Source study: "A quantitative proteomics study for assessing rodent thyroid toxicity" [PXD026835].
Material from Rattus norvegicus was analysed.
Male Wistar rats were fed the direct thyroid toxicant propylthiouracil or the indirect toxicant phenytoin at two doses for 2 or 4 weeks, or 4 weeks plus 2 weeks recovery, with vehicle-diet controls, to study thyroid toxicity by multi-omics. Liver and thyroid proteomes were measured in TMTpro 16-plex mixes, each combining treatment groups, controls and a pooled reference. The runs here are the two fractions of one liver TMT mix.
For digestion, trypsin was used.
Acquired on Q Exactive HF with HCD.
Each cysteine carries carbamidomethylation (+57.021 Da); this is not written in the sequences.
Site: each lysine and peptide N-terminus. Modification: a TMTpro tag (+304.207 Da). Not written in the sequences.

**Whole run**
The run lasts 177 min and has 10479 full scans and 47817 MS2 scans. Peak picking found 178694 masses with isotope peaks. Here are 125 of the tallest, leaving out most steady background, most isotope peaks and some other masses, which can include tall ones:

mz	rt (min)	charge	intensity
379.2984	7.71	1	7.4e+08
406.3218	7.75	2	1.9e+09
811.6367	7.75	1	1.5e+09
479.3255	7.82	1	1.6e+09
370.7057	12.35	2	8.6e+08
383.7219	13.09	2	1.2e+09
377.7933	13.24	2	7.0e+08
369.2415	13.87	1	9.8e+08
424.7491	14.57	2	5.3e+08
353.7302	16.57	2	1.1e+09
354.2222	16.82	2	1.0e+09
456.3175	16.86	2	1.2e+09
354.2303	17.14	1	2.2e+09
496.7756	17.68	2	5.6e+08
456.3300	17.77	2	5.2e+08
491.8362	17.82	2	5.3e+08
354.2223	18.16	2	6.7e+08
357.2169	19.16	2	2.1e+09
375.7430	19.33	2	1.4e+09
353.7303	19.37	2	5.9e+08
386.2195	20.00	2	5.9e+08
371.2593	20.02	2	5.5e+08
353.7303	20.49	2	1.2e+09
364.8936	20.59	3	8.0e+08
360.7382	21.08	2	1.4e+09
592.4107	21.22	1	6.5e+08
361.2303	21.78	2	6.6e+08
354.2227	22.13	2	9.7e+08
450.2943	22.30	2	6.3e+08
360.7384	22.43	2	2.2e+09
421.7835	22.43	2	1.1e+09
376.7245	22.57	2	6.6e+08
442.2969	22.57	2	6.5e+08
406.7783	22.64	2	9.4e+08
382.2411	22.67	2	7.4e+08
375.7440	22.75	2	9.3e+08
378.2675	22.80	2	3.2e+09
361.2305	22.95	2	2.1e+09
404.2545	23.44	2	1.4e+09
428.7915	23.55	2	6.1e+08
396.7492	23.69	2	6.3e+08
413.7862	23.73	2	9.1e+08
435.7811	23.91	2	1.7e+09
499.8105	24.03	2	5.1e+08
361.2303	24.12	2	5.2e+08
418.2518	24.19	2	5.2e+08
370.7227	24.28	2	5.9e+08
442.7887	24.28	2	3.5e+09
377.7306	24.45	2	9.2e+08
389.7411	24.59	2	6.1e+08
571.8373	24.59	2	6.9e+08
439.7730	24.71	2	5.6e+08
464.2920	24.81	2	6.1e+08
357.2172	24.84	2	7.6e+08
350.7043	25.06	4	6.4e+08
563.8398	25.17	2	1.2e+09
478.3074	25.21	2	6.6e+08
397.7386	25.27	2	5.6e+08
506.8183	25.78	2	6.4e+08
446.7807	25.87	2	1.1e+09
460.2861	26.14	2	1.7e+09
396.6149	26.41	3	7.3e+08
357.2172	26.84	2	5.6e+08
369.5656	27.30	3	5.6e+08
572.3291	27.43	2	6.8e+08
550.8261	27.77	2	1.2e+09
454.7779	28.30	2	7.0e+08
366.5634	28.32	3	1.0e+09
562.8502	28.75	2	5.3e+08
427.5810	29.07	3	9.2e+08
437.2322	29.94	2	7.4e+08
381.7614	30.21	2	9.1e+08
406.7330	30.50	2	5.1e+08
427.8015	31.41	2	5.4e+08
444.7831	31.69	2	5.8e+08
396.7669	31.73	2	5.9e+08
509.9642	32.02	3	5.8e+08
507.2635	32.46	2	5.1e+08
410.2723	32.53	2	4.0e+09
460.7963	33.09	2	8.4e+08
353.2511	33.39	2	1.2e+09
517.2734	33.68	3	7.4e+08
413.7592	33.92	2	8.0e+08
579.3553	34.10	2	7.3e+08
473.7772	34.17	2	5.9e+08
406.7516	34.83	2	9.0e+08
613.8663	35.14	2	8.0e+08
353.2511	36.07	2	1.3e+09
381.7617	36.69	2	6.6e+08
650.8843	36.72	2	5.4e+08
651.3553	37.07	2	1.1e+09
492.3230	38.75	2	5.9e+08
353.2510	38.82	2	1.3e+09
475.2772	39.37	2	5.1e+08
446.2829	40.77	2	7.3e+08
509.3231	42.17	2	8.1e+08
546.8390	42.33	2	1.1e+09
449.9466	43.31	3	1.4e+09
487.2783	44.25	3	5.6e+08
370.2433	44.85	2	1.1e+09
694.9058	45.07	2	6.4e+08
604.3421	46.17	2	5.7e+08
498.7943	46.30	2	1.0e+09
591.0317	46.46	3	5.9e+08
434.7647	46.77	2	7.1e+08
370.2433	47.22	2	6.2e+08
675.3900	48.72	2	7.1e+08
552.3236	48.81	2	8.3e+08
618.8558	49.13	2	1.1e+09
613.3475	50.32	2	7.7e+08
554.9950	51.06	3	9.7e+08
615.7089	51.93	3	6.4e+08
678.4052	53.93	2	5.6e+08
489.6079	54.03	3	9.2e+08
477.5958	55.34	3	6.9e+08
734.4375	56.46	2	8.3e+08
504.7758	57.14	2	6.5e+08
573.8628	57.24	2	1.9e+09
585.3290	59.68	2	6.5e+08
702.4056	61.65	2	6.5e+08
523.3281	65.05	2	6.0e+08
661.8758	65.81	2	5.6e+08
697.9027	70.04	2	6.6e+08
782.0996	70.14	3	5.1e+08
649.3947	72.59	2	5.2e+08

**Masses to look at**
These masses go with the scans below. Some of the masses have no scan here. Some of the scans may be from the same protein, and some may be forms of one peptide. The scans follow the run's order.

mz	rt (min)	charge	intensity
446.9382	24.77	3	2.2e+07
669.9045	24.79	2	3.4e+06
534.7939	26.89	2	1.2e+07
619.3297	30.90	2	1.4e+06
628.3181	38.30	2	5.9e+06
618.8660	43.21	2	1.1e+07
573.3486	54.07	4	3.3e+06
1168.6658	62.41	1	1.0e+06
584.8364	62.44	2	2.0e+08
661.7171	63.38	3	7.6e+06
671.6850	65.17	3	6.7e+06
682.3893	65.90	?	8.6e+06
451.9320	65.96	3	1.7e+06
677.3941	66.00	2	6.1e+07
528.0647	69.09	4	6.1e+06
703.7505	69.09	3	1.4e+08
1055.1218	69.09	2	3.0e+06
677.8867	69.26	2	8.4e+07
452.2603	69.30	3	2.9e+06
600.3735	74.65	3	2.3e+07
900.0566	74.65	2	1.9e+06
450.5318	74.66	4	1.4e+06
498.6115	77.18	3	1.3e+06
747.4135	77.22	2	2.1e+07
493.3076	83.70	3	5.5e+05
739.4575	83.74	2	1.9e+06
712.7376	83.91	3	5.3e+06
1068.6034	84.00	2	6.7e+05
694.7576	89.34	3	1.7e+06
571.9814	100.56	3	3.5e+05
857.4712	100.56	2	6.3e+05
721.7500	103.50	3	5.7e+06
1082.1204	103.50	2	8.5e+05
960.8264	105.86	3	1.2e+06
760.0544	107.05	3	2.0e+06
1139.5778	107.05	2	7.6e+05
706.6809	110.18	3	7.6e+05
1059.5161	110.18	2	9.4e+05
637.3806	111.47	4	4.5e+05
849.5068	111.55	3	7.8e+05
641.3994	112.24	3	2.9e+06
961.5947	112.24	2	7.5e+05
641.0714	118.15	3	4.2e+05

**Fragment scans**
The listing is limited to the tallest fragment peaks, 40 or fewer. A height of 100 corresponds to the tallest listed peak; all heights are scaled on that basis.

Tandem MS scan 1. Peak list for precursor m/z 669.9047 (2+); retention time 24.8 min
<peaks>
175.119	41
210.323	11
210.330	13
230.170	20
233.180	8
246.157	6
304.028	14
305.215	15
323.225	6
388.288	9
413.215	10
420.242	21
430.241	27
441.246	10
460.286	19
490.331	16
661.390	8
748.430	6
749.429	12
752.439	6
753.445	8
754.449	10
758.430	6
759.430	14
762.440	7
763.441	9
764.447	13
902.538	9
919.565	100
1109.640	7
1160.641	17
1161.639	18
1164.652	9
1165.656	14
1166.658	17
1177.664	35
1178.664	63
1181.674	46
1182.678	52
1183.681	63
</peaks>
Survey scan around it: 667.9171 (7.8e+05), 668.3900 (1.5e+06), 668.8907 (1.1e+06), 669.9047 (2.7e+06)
Possible peptides:
1. DGKPSAR [0.95]
Protein: Pyridoxine-5'-phosphate oxidase (Pnpo, O88794)
Matched peaks: y1 (175.119); y2 (246.157); y4 (430.241); y6 (919.565); y6^2 (460.286); b1 (420.242); y4-17 (413.215); y6-17 (902.538); precursor-17^2 (661.390); whole tag (305.215)

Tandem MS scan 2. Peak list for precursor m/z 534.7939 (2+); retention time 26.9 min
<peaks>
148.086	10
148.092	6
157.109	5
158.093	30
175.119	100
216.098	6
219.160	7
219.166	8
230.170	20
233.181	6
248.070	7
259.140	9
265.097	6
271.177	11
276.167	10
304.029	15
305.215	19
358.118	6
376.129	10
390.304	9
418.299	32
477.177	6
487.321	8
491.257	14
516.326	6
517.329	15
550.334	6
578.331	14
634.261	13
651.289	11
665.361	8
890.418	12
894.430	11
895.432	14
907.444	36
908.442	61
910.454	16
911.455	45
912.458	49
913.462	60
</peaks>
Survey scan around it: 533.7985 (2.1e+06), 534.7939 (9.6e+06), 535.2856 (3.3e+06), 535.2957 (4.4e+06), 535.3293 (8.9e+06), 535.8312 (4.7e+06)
Possible peptides:
1. ICSASAR [0.35]
2. another sequence or form [0.65]
Protein: Kinesin family member 26B (Kif26b, D4ADC4), if the peptide is right
Matched peaks: y1 (175.119); y5 (491.257); y6 (651.289); b1 (418.299); b2 (578.331); b3 (665.361); y1-18 (157.109); y1-17 (158.093); y6-17 (634.261); a1 (390.304); a2 (550.334); whole tag (305.215)

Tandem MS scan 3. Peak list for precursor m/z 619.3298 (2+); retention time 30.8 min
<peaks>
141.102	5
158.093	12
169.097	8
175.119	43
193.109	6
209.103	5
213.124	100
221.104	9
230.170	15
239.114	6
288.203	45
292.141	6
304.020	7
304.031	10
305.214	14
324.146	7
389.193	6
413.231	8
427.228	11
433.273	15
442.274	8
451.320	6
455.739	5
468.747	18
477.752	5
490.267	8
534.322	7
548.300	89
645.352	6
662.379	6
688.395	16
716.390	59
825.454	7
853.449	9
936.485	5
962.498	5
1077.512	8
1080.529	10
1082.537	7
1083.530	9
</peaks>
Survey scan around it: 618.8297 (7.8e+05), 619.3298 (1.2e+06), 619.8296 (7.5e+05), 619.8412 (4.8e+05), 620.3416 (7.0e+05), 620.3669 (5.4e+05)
Possible peptides:
1. QDPAHTAPP [0.99]
Protein: Protein phosphatase 1 regulatory subunit 14A (Ppp1r14a, Q99MC0)
Matched peaks: y2 (213.124); b1 (433.273); b2 (548.300); b3 (645.352); b4 (716.390); b5 (853.449); b5^2 (427.228); b6^2 (477.752); b6-18 (936.485); b6-18^2 (468.747); a4 (688.395); a5 (825.454); int PA-28 (141.102); int PA (169.097); int AH (209.103); int HT-18 (221.104); int HT (239.114); whole tag (305.214)

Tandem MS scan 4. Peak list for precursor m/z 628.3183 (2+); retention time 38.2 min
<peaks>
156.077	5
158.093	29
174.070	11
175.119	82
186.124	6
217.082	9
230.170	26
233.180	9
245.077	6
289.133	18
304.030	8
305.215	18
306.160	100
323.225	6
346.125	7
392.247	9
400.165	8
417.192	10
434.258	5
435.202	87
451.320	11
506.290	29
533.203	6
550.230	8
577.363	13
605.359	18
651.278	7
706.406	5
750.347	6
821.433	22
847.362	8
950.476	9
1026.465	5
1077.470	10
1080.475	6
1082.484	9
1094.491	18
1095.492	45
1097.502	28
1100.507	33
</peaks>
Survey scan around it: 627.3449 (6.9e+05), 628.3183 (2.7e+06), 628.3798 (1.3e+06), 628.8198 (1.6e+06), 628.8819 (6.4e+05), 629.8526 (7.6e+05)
Possible peptides:
1. SNVTDEMR [0.99]
Protein: Aldehyde dehydrogenase 1A1 (Aldh1a1, P51647) (or a close relative)
Matched peaks: y1 (175.119); y2 (306.160); y3 (435.202); y4 (550.230); y5 (651.278); y6 (750.347); b1 (392.247); b2 (506.290); b3 (605.359); b4 (706.406); b5 (821.433); b6 (950.476); y1-17 (158.093); y2-17 (289.133); y3-18 (417.192); y4-17 (533.203); y7-17 (847.362); a3 (577.363); int TD (217.082); int DE (245.077); int TDE (346.125); whole tag (305.215)

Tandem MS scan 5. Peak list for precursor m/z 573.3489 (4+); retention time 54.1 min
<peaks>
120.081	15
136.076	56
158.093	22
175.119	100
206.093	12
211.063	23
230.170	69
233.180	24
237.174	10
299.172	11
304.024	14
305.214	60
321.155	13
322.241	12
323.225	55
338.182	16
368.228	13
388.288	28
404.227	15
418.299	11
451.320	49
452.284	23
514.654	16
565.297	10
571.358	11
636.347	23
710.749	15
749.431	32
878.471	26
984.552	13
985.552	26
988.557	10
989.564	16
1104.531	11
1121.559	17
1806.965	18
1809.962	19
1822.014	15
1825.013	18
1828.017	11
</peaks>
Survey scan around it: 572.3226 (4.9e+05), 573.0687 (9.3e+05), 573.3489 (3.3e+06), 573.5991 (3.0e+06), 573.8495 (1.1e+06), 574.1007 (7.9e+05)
Possible peptides:
1. KKNEELGQLYR [0.99]
Protein: Pyridoxine-5'-phosphate oxidase (Pnpo, O88794)
Matched peaks: y1 (175.119); y2 (338.182); y5 (636.347); y6 (749.431); y7 (878.471); y9 (1121.559); b5^3 (514.654); b7^3 (571.358); y1-17 (158.093); y2-17 (321.155); y9-17 (1104.531); int LGQ (299.172); imm. Y (136.076); whole tag (305.214)

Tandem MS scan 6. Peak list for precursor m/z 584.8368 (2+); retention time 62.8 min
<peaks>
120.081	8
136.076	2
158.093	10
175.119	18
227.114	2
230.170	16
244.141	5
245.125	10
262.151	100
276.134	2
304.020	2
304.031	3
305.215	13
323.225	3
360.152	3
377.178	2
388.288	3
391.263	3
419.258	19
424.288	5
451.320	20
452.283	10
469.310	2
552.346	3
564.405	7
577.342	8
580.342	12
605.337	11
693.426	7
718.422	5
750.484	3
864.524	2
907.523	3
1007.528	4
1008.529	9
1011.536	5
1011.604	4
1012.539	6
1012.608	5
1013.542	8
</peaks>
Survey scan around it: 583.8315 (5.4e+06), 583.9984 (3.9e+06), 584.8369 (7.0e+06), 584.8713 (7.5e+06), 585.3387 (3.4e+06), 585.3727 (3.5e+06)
Possible peptides:
1. FQLVDSR [0.99]
Protein: Thiosulfate sulfurtransferase (Tst, P24329)
Matched peaks: y1 (175.119); y2 (262.151); y3 (377.178); b1 (452.283); b2 (580.342); b3 (693.426); b5 (907.523); y1-17 (158.093); y2-18 (244.141); y2-17 (245.125); y3-17 (360.152); a1 (424.288); a2 (552.346); imm. F (120.081); whole tag (305.215)

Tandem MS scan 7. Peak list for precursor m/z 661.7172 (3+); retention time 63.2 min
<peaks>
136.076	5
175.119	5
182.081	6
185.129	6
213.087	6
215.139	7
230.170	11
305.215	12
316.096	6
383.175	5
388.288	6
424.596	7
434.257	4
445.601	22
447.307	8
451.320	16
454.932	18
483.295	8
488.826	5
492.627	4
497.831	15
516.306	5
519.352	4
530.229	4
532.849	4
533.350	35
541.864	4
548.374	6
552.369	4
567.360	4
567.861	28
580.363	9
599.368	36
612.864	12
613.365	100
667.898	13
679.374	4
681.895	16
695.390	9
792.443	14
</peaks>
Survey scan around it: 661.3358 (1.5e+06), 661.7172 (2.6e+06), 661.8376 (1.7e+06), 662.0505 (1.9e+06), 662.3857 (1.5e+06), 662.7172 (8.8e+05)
Possible peptides:
1. KGVTACHIALAAY [0.98]
Protein: Thiosulfate sulfurtransferase (Tst, P24329)
Matched peaks: y1 (182.081); b3^2 (447.307); b4^2 (497.831); b5^2 (533.350); b6^2 (613.365); b7^2 (681.895); b4-18^2 (488.826); imm. Y (136.076); whole tag (305.215)

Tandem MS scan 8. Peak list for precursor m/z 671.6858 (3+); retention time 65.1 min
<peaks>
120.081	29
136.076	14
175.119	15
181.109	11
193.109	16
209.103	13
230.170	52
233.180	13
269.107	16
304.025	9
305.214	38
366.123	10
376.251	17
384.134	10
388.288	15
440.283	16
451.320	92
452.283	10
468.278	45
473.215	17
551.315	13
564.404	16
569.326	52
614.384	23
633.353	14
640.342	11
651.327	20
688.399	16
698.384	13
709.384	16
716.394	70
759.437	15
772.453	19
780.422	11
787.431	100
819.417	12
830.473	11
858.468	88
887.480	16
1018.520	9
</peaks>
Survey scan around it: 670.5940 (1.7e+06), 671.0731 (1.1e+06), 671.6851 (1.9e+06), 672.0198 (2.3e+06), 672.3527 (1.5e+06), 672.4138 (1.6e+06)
Possible peptides:
1. YTFAAHMDGTYK [0.99]
Protein: Transmembrane emp24 domain-containing protein 2 (Tmed2, Q63524)
Matched peaks: y1 (451.320); y2 (614.384); y4 (772.453); y5 (887.480); y6 (1018.520); b1 (468.278); b2 (569.326); b3 (716.394); b4 (787.431); b5 (858.468); b2-18 (551.315); b3-18 (698.384); a1 (440.283); a3 (688.399); a4 (759.437); a5 (830.473); int AH-28 (181.109); int AH (209.103); int HM (269.107); int HMD (384.134); imm. F (120.081); imm. Y (136.076); whole tag (305.214)

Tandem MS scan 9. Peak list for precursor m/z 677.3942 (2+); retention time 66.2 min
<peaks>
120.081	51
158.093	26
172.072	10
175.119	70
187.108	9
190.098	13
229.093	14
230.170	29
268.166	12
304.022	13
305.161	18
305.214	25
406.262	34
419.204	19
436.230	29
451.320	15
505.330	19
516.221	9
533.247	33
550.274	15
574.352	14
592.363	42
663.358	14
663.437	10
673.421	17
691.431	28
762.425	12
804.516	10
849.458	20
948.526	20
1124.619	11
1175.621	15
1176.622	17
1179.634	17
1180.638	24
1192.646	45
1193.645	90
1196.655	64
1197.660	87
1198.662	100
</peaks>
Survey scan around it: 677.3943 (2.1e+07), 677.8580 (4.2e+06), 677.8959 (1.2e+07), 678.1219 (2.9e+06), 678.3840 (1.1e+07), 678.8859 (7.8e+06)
Possible peptides:
1. TVSVLNGGFR [0.99]
Protein: Thiosulfate sulfurtransferase (Tst, P24329)
Matched peaks: y1 (175.119); y4 (436.230); y5 (550.274); y6 (663.358); y7 (762.425); y8 (849.458); y9 (948.526); b1 (406.262); b2 (505.330); b3 (592.363); b4 (691.431); b5 (804.516); y1-17 (158.093); y2-17 (305.161); y4-17 (419.204); y5-17 (533.247); b3-18 (574.352); b4-18 (673.421); a4 (663.437); int NG (172.072); int VS (187.108); int NGG (229.093); imm. F (120.081); whole tag (305.214)

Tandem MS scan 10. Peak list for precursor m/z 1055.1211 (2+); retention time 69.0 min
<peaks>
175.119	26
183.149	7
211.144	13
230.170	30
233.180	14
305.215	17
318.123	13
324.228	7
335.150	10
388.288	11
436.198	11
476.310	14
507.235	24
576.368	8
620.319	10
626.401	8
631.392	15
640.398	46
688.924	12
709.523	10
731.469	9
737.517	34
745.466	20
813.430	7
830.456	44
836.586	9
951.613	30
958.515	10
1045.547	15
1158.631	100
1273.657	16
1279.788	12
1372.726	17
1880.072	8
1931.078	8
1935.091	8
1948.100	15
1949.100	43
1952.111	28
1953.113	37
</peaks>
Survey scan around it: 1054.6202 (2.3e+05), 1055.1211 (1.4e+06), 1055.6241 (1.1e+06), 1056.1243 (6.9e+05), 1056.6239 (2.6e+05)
Possible peptides:
1. KVDLSQPLIATCR [0.99]
Protein: Thiosulfate sulfurtransferase (Tst, P24329)
Matched peaks: y1 (175.119); y2 (335.150); y3 (436.198); y4 (507.235); y5 (620.319); y7 (830.456); y8 (958.515); y9 (1045.547); y10 (1158.631); y11 (1273.657); y12 (1372.726); b1 (737.517); b2 (836.586); b3 (951.613); b6 (1279.788); b6^2 (640.398); b7^2 (688.924); b8^2 (745.466); y2-17 (318.123); y7-17 (813.430); b6-18^2 (631.392); a1 (709.523); int PL-28 (183.149); int PL (211.144); int PLI (324.228); whole tag (305.215)

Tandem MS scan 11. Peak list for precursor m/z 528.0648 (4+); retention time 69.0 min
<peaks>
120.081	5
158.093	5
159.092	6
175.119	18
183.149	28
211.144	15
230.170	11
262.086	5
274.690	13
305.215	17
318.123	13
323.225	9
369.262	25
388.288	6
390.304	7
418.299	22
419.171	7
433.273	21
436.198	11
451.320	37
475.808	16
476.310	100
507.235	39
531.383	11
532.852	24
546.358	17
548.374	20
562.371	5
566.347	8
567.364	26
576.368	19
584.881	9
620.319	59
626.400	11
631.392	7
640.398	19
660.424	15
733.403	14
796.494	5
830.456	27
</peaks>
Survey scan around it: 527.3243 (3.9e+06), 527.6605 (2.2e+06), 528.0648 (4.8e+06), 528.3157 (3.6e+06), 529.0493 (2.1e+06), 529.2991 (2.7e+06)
The same neutral mass as scan 10, at another charge and at about the same time. Recurring here: that scan's b6^2, y1, y3, y4, y5 and y7.
Possible peptides:
1. KVDLSQPLIATCR [0.99]
Protein: Thiosulfate sulfurtransferase (Tst, P24329)
Matched peaks: y1 (175.119); y3 (436.198); y4 (507.235); y5 (620.319); y6 (733.403); y7 (830.456); b1^2 (369.262); b3^2 (476.310); b4^2 (532.852); b5^2 (576.368); b6^2 (640.398); y1-17 (158.093); y2-17 (318.123); y3-17 (419.171); b5-18^2 (567.364); b6-18^2 (631.392); int PL-28 (183.149); int PL (211.144); int TC (262.086); whole tag (305.215)

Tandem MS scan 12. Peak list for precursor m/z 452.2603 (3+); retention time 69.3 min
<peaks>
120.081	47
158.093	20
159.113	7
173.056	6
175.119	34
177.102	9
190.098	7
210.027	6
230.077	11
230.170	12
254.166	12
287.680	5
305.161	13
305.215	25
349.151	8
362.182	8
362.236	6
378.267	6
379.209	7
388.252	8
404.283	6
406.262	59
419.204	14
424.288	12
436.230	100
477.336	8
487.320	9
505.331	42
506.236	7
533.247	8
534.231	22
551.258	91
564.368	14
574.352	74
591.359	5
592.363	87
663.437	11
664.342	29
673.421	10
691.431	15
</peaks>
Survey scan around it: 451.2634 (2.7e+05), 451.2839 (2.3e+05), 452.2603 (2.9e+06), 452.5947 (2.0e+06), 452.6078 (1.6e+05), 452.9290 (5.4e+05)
Compared with scan 9, the neutral mass is about 0.99 Da heavier. Shared peaks include scan 9's b1, b2, b3, b4, y1 and y4. Moved by the same mass: scan 9's y5 to 551.258, y6 to 664.342.
Possible peptides:
1. TVSVLN[+0.9840]GGFR [0.99]
Protein: Thiosulfate sulfurtransferase (Tst, P24329)
Matched peaks: y1 (175.119); y3 (379.209); y4 (436.230); y5 (551.258); y6 (664.342); b1 (406.262); b2 (505.331); b3 (592.363); b4 (691.431); y1-17 (158.093); y2-17 (305.161); y3-17 (362.182); y4-17 (419.204); y5-17 (534.231); b2-18 (487.320); b3-18 (574.352); b4-18 (673.421); a1 (378.267); a2 (477.336); a3 (564.368); a4 (663.437); int N[+0.9840]G (173.056); int N[+0.9840]GG (230.077); imm. F (120.081); whole tag (305.215)

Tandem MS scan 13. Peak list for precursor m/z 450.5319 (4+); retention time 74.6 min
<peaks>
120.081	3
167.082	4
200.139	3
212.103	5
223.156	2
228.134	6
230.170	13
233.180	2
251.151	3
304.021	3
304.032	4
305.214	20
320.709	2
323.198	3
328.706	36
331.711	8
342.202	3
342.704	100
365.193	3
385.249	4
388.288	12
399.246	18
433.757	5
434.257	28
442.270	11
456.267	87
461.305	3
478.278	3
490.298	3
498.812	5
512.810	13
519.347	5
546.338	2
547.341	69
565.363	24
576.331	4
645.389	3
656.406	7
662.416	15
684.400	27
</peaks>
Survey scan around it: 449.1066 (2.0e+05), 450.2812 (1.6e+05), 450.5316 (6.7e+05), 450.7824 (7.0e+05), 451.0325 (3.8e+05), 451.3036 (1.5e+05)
Possible peptides:
1. ELHINLIPNK [0.99]
Protein: Heat shock protein HSP 90-alpha (Hsp90aa1, P82995)
Matched peaks: y2 (565.363); y3 (662.416); y3^2 (331.711); b1 (434.257); b2 (547.341); b3 (684.400); b3^2 (342.704); b4^2 (399.246); b5^2 (456.267); b6^2 (512.810); y3-17 (645.389); y3-17^2 (323.198); a2 (519.347); a3 (656.406); int IN-28 (200.139); int PN (212.103); int LH-28 (223.156); int IN (228.134); int LH (251.151); int HIN (365.193); int LHIN (478.278); whole tag (305.214)

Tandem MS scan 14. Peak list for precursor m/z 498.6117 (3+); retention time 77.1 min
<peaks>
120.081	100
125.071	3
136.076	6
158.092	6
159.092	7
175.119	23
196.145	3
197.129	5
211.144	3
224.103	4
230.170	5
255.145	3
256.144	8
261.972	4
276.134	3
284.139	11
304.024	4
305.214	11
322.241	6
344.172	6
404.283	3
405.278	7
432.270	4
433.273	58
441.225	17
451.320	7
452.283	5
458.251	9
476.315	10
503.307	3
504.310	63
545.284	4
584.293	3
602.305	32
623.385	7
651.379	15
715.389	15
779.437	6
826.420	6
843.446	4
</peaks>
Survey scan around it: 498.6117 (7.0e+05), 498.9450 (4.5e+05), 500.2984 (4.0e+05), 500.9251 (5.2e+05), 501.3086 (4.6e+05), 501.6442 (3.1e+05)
Possible peptides:
1. QAFQIGSPWR [0.99]
Protein: Aldehyde dehydrogenase 1A1 (Aldh1a1, P51647) (or a close relative)
Matched peaks: y1 (175.119); y3 (458.251); y4 (545.284); y5 (602.305); y6 (715.389); y7 (843.446); b1 (433.273); b2 (504.310); b3 (651.379); b4 (779.437); y1-17 (158.092); y2-17 (344.172); y3-17 (441.225); y5-18 (584.293); y7-17 (826.420); a1 (405.278); a2 (476.315); a3 (623.385); int PW-28 (256.144); int FQ (276.134); int PW (284.139); imm. F (120.081); imm. W (159.092); whole tag (305.214)

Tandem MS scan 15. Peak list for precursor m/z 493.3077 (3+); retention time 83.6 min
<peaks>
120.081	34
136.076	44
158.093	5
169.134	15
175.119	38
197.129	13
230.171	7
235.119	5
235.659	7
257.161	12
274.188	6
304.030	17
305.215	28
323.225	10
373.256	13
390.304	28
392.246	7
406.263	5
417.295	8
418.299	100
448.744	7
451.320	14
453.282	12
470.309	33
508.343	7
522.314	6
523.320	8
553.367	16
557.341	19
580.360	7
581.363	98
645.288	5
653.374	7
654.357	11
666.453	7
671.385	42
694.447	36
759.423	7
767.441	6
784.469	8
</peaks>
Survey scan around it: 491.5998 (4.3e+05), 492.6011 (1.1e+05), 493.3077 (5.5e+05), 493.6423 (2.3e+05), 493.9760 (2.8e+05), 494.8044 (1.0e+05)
Possible peptides:
1. LYLINSPVVR [0.99]
Protein: Isoleucine--tRNA ligase, cytoplasmic (Iars1, F1LS86)
Matched peaks: y1 (175.119); y2 (274.188); y3 (373.256); y4 (470.309); y4^2 (235.659); y5 (557.341); y6 (671.385); y7 (784.469); b1 (418.299); b2 (581.363); b3 (694.447); y1-17 (158.093); y2-17 (257.161); y4-17 (453.282); y6-18 (653.374); y6-17 (654.357); y7-17 (767.441); a1 (390.304); a2 (553.367); a3 (666.453); int PV-28 (169.134); int PV (197.129); imm. Y (136.076); whole tag (305.215)

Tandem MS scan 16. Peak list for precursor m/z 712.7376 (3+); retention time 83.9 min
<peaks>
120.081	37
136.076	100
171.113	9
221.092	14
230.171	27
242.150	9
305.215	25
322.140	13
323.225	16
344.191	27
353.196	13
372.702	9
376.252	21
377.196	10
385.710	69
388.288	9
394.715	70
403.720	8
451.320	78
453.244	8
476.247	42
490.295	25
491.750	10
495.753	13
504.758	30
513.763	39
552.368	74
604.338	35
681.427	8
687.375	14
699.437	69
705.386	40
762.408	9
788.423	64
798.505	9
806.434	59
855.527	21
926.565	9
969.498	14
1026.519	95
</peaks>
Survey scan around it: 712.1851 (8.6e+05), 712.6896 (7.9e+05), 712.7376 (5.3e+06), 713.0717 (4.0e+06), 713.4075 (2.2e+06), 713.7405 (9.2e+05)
Possible peptides:
1. ANNTTYGLAAGVFTK [0.99]
Protein: Aldehyde dehydrogenase 1A1 (Aldh1a1, P51647)
Matched peaks: y1 (451.320); y2 (552.368); y3 (699.437); y4 (798.505); y5 (855.527); y6 (926.565); b1 (376.252); b2 (490.295); b3 (604.338); b4 (705.386); b5 (806.434); b6 (969.498); b7 (1026.519); y3-18 (681.427); b4-18 (687.375); b5-18 (788.423); int GL (171.113); int YG (221.092); int GLA (242.150); int TYG (322.140); imm. F (120.081); imm. Y (136.076); whole tag (305.215)

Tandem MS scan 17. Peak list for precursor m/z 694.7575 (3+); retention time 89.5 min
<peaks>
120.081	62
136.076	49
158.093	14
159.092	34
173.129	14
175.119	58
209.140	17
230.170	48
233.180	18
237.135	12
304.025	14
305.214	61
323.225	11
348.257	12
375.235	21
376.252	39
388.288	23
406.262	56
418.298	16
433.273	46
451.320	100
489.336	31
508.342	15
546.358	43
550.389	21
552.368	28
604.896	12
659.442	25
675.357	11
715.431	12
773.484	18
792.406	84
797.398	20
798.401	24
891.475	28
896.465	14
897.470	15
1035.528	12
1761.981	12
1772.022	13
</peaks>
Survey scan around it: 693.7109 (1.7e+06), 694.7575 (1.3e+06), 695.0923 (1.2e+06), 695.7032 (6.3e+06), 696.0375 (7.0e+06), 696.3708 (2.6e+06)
Possible peptides:
1. ALVSTKWLAESIR [0.90]
Protein: Thiosulfate sulfurtransferase (Tst, P24329)
Matched peaks: y1 (175.119); y3 (375.235); b1 (376.252); b2 (489.336); b6^2 (604.896); y1-17 (158.093); a1 (348.257); imm. W (159.092); whole tag (305.214)
Probably co-isolated: QLLNCLHVITMYNR, 3+, precursor 693.71. Ions: b2 (546.358); b3 (659.442); b4 (773.484); y6 (797.398); y7 (896.465)

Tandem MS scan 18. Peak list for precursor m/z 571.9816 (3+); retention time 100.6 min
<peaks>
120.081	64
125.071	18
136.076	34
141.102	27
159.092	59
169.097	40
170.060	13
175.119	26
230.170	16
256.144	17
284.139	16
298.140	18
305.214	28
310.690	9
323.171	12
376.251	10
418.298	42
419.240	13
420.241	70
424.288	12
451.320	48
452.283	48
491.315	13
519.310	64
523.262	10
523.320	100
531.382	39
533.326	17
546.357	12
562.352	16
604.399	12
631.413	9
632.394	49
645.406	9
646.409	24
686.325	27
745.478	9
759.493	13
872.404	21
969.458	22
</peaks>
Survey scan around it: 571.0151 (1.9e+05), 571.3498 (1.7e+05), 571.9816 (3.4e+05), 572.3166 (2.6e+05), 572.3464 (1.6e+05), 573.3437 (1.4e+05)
Possible peptides:
1. DVLLPWYNAYR [0.99]
Protein: Isoleucine--tRNA ligase, cytoplasmic (Iars1, F1LS86)
Matched peaks: y1 (175.119); y4 (523.262); y5 (686.325); y6 (872.404); y7 (969.458); b1 (420.241); b2 (519.310); b3 (632.394); b4 (745.478); a2 (491.315); a3 (604.399); imm. Y (136.076); imm. W (159.092); whole tag (305.214)

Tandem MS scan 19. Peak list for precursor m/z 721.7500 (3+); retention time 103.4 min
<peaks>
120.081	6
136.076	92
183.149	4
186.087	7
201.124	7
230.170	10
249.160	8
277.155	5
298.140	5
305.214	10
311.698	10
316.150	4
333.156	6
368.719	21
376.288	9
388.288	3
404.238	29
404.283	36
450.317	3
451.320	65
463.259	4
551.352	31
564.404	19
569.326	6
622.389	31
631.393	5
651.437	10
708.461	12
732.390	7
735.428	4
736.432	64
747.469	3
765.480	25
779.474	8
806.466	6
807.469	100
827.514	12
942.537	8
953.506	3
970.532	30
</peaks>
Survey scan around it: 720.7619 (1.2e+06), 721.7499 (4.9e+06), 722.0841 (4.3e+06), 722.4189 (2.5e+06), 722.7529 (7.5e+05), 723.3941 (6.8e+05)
Possible peptides:
1. VFANAYLSDLGGSIK [0.99]
Protein: Aldehyde dehydrogenase 1A1 (Aldh1a1, P51647)
Matched peaks: y1 (451.320); y2 (564.404); y3 (651.437); y4 (708.461); y5 (765.480); b1 (404.283); b2 (551.352); b3 (622.389); b4 (736.432); b5 (807.469); b6 (970.532); y5-18 (747.469); b6-17 (953.506); a1 (376.288); a5 (779.474); a6 (942.537); int AN (186.087); int LS (201.124); int YL-28 (249.160); int YL (277.155); int LSD-18 (298.140); int LSD (316.150); int FAN (333.156); imm. F (120.081); imm. Y (136.076); whole tag (305.214)

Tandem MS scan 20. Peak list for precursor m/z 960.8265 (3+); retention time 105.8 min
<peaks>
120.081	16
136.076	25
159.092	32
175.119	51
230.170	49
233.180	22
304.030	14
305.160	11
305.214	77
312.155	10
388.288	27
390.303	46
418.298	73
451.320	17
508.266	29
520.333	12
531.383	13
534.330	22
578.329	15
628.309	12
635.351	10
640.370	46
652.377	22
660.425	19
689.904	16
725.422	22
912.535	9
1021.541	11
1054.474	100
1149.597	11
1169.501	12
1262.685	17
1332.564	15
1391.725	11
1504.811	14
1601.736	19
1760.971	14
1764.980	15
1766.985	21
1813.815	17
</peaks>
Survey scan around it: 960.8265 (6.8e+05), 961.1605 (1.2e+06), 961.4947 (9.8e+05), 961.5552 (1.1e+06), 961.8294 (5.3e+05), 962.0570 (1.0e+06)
Possible peptides:
1. LCGKPDVAVYDGSWSEWFR [0.99]
Protein: Thiosulfate sulfurtransferase (Tst, P24329)
Matched peaks: y1 (175.119); y3 (508.266); y8 (1054.474); y9 (1169.501); y10 (1332.564); y13 (1601.736); y15 (1813.815); b1 (418.298); b2 (578.329); b3 (635.351); b4^2 (534.330); b6^2 (640.370); b7^2 (689.904); b8^2 (725.422); y2-17 (305.160); a1 (390.303); int PDV (312.155); imm. F (120.081); imm. Y (136.076); imm. W (159.092); whole tag (305.214)

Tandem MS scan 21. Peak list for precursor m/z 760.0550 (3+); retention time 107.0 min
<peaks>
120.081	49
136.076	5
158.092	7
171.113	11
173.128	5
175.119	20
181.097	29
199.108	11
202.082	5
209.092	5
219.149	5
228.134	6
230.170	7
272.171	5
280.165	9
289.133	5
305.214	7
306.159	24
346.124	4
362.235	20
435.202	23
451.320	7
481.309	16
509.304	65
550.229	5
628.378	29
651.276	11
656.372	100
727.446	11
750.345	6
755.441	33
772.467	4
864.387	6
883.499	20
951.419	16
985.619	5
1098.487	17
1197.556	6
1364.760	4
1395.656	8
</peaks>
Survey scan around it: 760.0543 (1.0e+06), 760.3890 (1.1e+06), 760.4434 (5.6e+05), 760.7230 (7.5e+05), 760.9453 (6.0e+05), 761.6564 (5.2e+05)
Relative to scan 4, this peptide measures about 1022.52 Da heavier. The peaks in common include that scan's y1, y2, y3, y4, y5 and y6.
Possible peptides:
1. GFFVQPTVFSNVTDEMR [0.99]
Protein: Aldehyde dehydrogenase 1A1 (Aldh1a1, P51647) (or a close relative)
Matched peaks: y1 (175.119); y2 (306.159); y3 (435.202); y4 (550.229); y5 (651.276); y6 (750.345); y7 (864.387); y8 (951.419); y9 (1098.487); y10 (1197.556); y12 (1395.656); b1 (362.235); b2 (509.304); b3 (656.372); b4 (755.441); b5 (883.499); y1-17 (158.092); y2-17 (289.133); a2 (481.309); a3 (628.378); a4 (727.446); int PT-28 (171.113); int PT-18 (181.097); int PT (199.108); int SN (202.082); int VQ (228.134); int TDE (346.124); imm. F (120.081); whole tag (305.214)

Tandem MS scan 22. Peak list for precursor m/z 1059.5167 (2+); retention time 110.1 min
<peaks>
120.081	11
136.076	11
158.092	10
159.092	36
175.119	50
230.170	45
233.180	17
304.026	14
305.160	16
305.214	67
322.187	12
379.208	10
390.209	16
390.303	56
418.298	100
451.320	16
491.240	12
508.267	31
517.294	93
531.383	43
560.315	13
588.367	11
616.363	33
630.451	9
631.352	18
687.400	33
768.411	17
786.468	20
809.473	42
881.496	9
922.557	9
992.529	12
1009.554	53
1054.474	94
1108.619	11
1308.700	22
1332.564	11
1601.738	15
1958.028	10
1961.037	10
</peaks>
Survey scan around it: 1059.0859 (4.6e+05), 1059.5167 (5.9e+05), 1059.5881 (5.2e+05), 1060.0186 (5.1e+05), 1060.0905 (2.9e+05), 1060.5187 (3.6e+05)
Against scan 20, this peptide measures about 762.44 Da lighter. The peaks in common include that scan's y1, y3, y8, y10 and y13.
Possible peptides:
1. PDVAVYDGSWSEWFR [0.99]
Protein: Thiosulfate sulfurtransferase (Tst, P24329)
Matched peaks: y1 (175.119); y2 (322.187); y3 (508.267); y8 (1054.474); y10 (1332.564); y13 (1601.738); b2 (517.294); b3 (616.363); b4 (687.400); b5 (786.468); y1-17 (158.092); y2-17 (305.160); y3-17 (491.240); a3 (588.367); imm. F (120.081); imm. Y (136.076); imm. W (159.092); whole tag (305.214)

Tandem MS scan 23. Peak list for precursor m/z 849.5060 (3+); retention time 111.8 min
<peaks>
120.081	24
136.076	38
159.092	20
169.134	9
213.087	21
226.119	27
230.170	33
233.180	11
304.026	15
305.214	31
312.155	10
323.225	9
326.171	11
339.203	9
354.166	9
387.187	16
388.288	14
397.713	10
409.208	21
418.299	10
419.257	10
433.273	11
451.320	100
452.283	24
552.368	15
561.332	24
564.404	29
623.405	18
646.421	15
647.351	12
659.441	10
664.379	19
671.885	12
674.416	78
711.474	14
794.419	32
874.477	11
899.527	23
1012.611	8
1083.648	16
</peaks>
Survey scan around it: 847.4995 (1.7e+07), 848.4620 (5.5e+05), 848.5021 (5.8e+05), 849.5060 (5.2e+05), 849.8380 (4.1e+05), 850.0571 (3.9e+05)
Possible peptides:
1. QAGLPQIAPDLTVVQFIK [0.90]
Protein: Solute carrier organic anion transporter family member 2B1 (Slco2b1, Q9JHI3)
Matched peaks: y1 (451.320); y2 (564.404); y3 (711.474); b1 (433.273); b3 (561.332); b4 (674.416); b6 (899.527); b7 (1012.611); b8 (1083.648); a4 (646.421); int PDL (326.171); int LPQ (339.203); imm. F (120.081); whole tag (305.214)

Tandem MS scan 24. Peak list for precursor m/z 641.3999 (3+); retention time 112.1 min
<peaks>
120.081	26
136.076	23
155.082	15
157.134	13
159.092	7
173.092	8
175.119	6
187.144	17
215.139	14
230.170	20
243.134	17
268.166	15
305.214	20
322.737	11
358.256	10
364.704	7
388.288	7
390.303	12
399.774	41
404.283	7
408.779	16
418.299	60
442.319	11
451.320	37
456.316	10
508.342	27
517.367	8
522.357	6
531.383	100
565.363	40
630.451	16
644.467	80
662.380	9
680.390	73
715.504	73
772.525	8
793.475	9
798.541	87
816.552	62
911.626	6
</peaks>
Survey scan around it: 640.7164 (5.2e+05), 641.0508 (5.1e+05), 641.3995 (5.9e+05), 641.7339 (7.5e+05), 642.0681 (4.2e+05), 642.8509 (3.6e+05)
Possible peptides:
1. LLLATIEAIN[+0.9840]GGK [0.99]
Protein: Aldehyde dehydrogenase 1A1 (Aldh1a1, P51647)
Matched peaks: y1 (451.320); y2 (508.342); y3 (565.363); y4 (680.390); y5 (793.475); b1 (418.299); b2 (531.383); b3 (644.467); b4 (715.504); b5 (816.552); y4-18 (662.380); b5-18 (798.541); b6-18 (911.626); a1 (390.303); int AT-18 (155.082); int AT (173.092); int TI-28 (187.144); int TI (215.139); int IE (243.134); whole tag (305.214)

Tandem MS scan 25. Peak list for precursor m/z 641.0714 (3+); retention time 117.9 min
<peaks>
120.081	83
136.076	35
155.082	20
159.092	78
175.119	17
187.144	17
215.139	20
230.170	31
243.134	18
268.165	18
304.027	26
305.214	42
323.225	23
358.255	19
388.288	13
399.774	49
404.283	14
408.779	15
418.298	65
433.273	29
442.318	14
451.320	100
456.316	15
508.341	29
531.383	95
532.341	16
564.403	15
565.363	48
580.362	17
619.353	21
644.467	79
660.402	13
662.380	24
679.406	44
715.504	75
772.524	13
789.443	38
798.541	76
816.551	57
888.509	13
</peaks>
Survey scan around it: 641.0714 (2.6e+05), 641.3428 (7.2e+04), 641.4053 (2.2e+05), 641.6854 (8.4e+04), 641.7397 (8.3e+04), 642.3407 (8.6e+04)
Relative to scan 24, the neutral mass is about 0.99 Da lighter. Shared peaks include scan 24's b1, b2, b3, b4, b5, y1, y2 and y3. Moved by the same mass: scan 24's y4 to 679.406.
Possible peptides:
1. LLLATIEAINGGK [0.99]
Protein: Aldehyde dehydrogenase 1A1 (Aldh1a1, P51647)
Matched peaks: y1 (451.320); y2 (508.341); y3 (565.363); y4 (679.406); b1 (418.298); b2 (531.383); b3 (644.467); b4 (715.504); b5 (816.551); y4-17 (662.380); b5-18 (798.541); int TI-28 (187.144); int TI (215.139); int IE (243.134); whole tag (305.214)

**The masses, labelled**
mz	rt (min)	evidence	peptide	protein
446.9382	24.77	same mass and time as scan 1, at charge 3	DGKPSAR	Pnpo
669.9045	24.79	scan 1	DGKPSAR	Pnpo
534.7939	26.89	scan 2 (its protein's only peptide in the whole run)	ICSASAR (only a guess)	Kif26b, if the peptide is right (rests on one peptide)
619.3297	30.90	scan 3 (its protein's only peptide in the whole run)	QDPAHTAPP	Ppp1r14a (rests on one peptide)
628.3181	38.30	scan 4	SNVTDEMR	Aldh1a1 (or a close relative)
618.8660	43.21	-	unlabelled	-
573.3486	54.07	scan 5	KKNEELGQLYR	Pnpo
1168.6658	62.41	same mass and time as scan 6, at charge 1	FQLVDSR	Tst
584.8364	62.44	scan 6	FQLVDSR	Tst
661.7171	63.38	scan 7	KGVTACHIALAAY	Tst
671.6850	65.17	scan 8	YTFAAHMDGTYK	Tmed2
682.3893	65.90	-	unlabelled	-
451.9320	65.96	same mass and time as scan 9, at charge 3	TVSVLNGGFR	Tst
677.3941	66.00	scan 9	TVSVLNGGFR	Tst
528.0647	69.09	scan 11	KVDLSQPLIATCR	Tst
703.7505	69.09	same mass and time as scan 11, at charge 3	KVDLSQPLIATCR	Tst
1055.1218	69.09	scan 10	KVDLSQPLIATCR	Tst
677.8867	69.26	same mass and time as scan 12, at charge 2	TVSVLN[+0.9840]GGFR	Tst
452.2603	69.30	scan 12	TVSVLN[+0.9840]GGFR	Tst
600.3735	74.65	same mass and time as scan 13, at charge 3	ELHINLIPNK	Hsp90aa1
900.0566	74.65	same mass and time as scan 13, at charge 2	ELHINLIPNK	Hsp90aa1
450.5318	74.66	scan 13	ELHINLIPNK	Hsp90aa1
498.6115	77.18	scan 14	QAFQIGSPWR	Aldh1a1 (or a close relative)
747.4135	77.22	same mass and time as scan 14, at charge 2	QAFQIGSPWR	Aldh1a1 (or a close relative)
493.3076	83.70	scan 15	LYLINSPVVR	Iars1
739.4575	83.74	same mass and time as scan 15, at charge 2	LYLINSPVVR	Iars1
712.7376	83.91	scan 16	ANNTTYGLAAGVFTK	Aldh1a1
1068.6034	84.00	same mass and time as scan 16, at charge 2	ANNTTYGLAAGVFTK	Aldh1a1
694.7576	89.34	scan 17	ALVSTKWLAESIR	Tst
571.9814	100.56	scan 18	DVLLPWYNAYR	Iars1
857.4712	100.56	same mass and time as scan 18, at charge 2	DVLLPWYNAYR	Iars1
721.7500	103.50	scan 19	VFANAYLSDLGGSIK	Aldh1a1
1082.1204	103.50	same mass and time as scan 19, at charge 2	VFANAYLSDLGGSIK	Aldh1a1
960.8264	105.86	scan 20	LCGKPDVAVYDGSWSEWFR	Tst
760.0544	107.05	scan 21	GFFVQPTVFSNVTDEMR	Aldh1a1 (or a close relative)
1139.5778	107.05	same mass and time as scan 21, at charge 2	GFFVQPTVFSNVTDEMR	Aldh1a1 (or a close relative)
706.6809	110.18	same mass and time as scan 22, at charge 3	PDVAVYDGSWSEWFR	Tst
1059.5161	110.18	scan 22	PDVAVYDGSWSEWFR	Tst
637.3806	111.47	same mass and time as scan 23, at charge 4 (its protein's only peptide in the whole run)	QAGLPQIAPDLTVVQFIK	Slco2b1 (rests on one peptide)
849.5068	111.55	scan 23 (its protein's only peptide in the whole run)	QAGLPQIAPDLTVVQFIK	Slco2b1 (rests on one peptide)
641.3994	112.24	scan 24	LLLATIEAIN[+0.9840]GGK	Aldh1a1
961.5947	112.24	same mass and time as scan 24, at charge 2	LLLATIEAIN[+0.9840]GGK	Aldh1a1
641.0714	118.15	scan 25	LLLATIEAINGGK	Aldh1a1

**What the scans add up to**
- Scans 1 and 5: 2 peptides of Pyridoxine-5'-phosphate oxidase (Pnpo, O88794). These scans cover residues 89-95 and 186-196 of its 261 residues.
- Scans 4, 14, 16, 19, 21, 24 and 25: 6 peptides of Aldehyde dehydrogenase 1A1 (Aldh1a1, P51647). These scans cover residues 69-78, 101-128, 379-395 and 421-435 of its 501 residues. 3 of the peptides could also come from a close relative.
- Scans 6, 7, 9, 10, 11, 12, 17, 20 and 22: 7 peptides of Thiosulfate sulfurtransferase (Tst, P24329). These scans cover residues 9-21, 123-132, 177-183 and 237-281 of its 297 residues.
- Scans 15 and 18: 2 peptides of Isoleucine--tRNA ligase, cytoplasmic (Iars1, F1LS86). These scans cover residues 625-634 and 651-661 of its 1262 residues.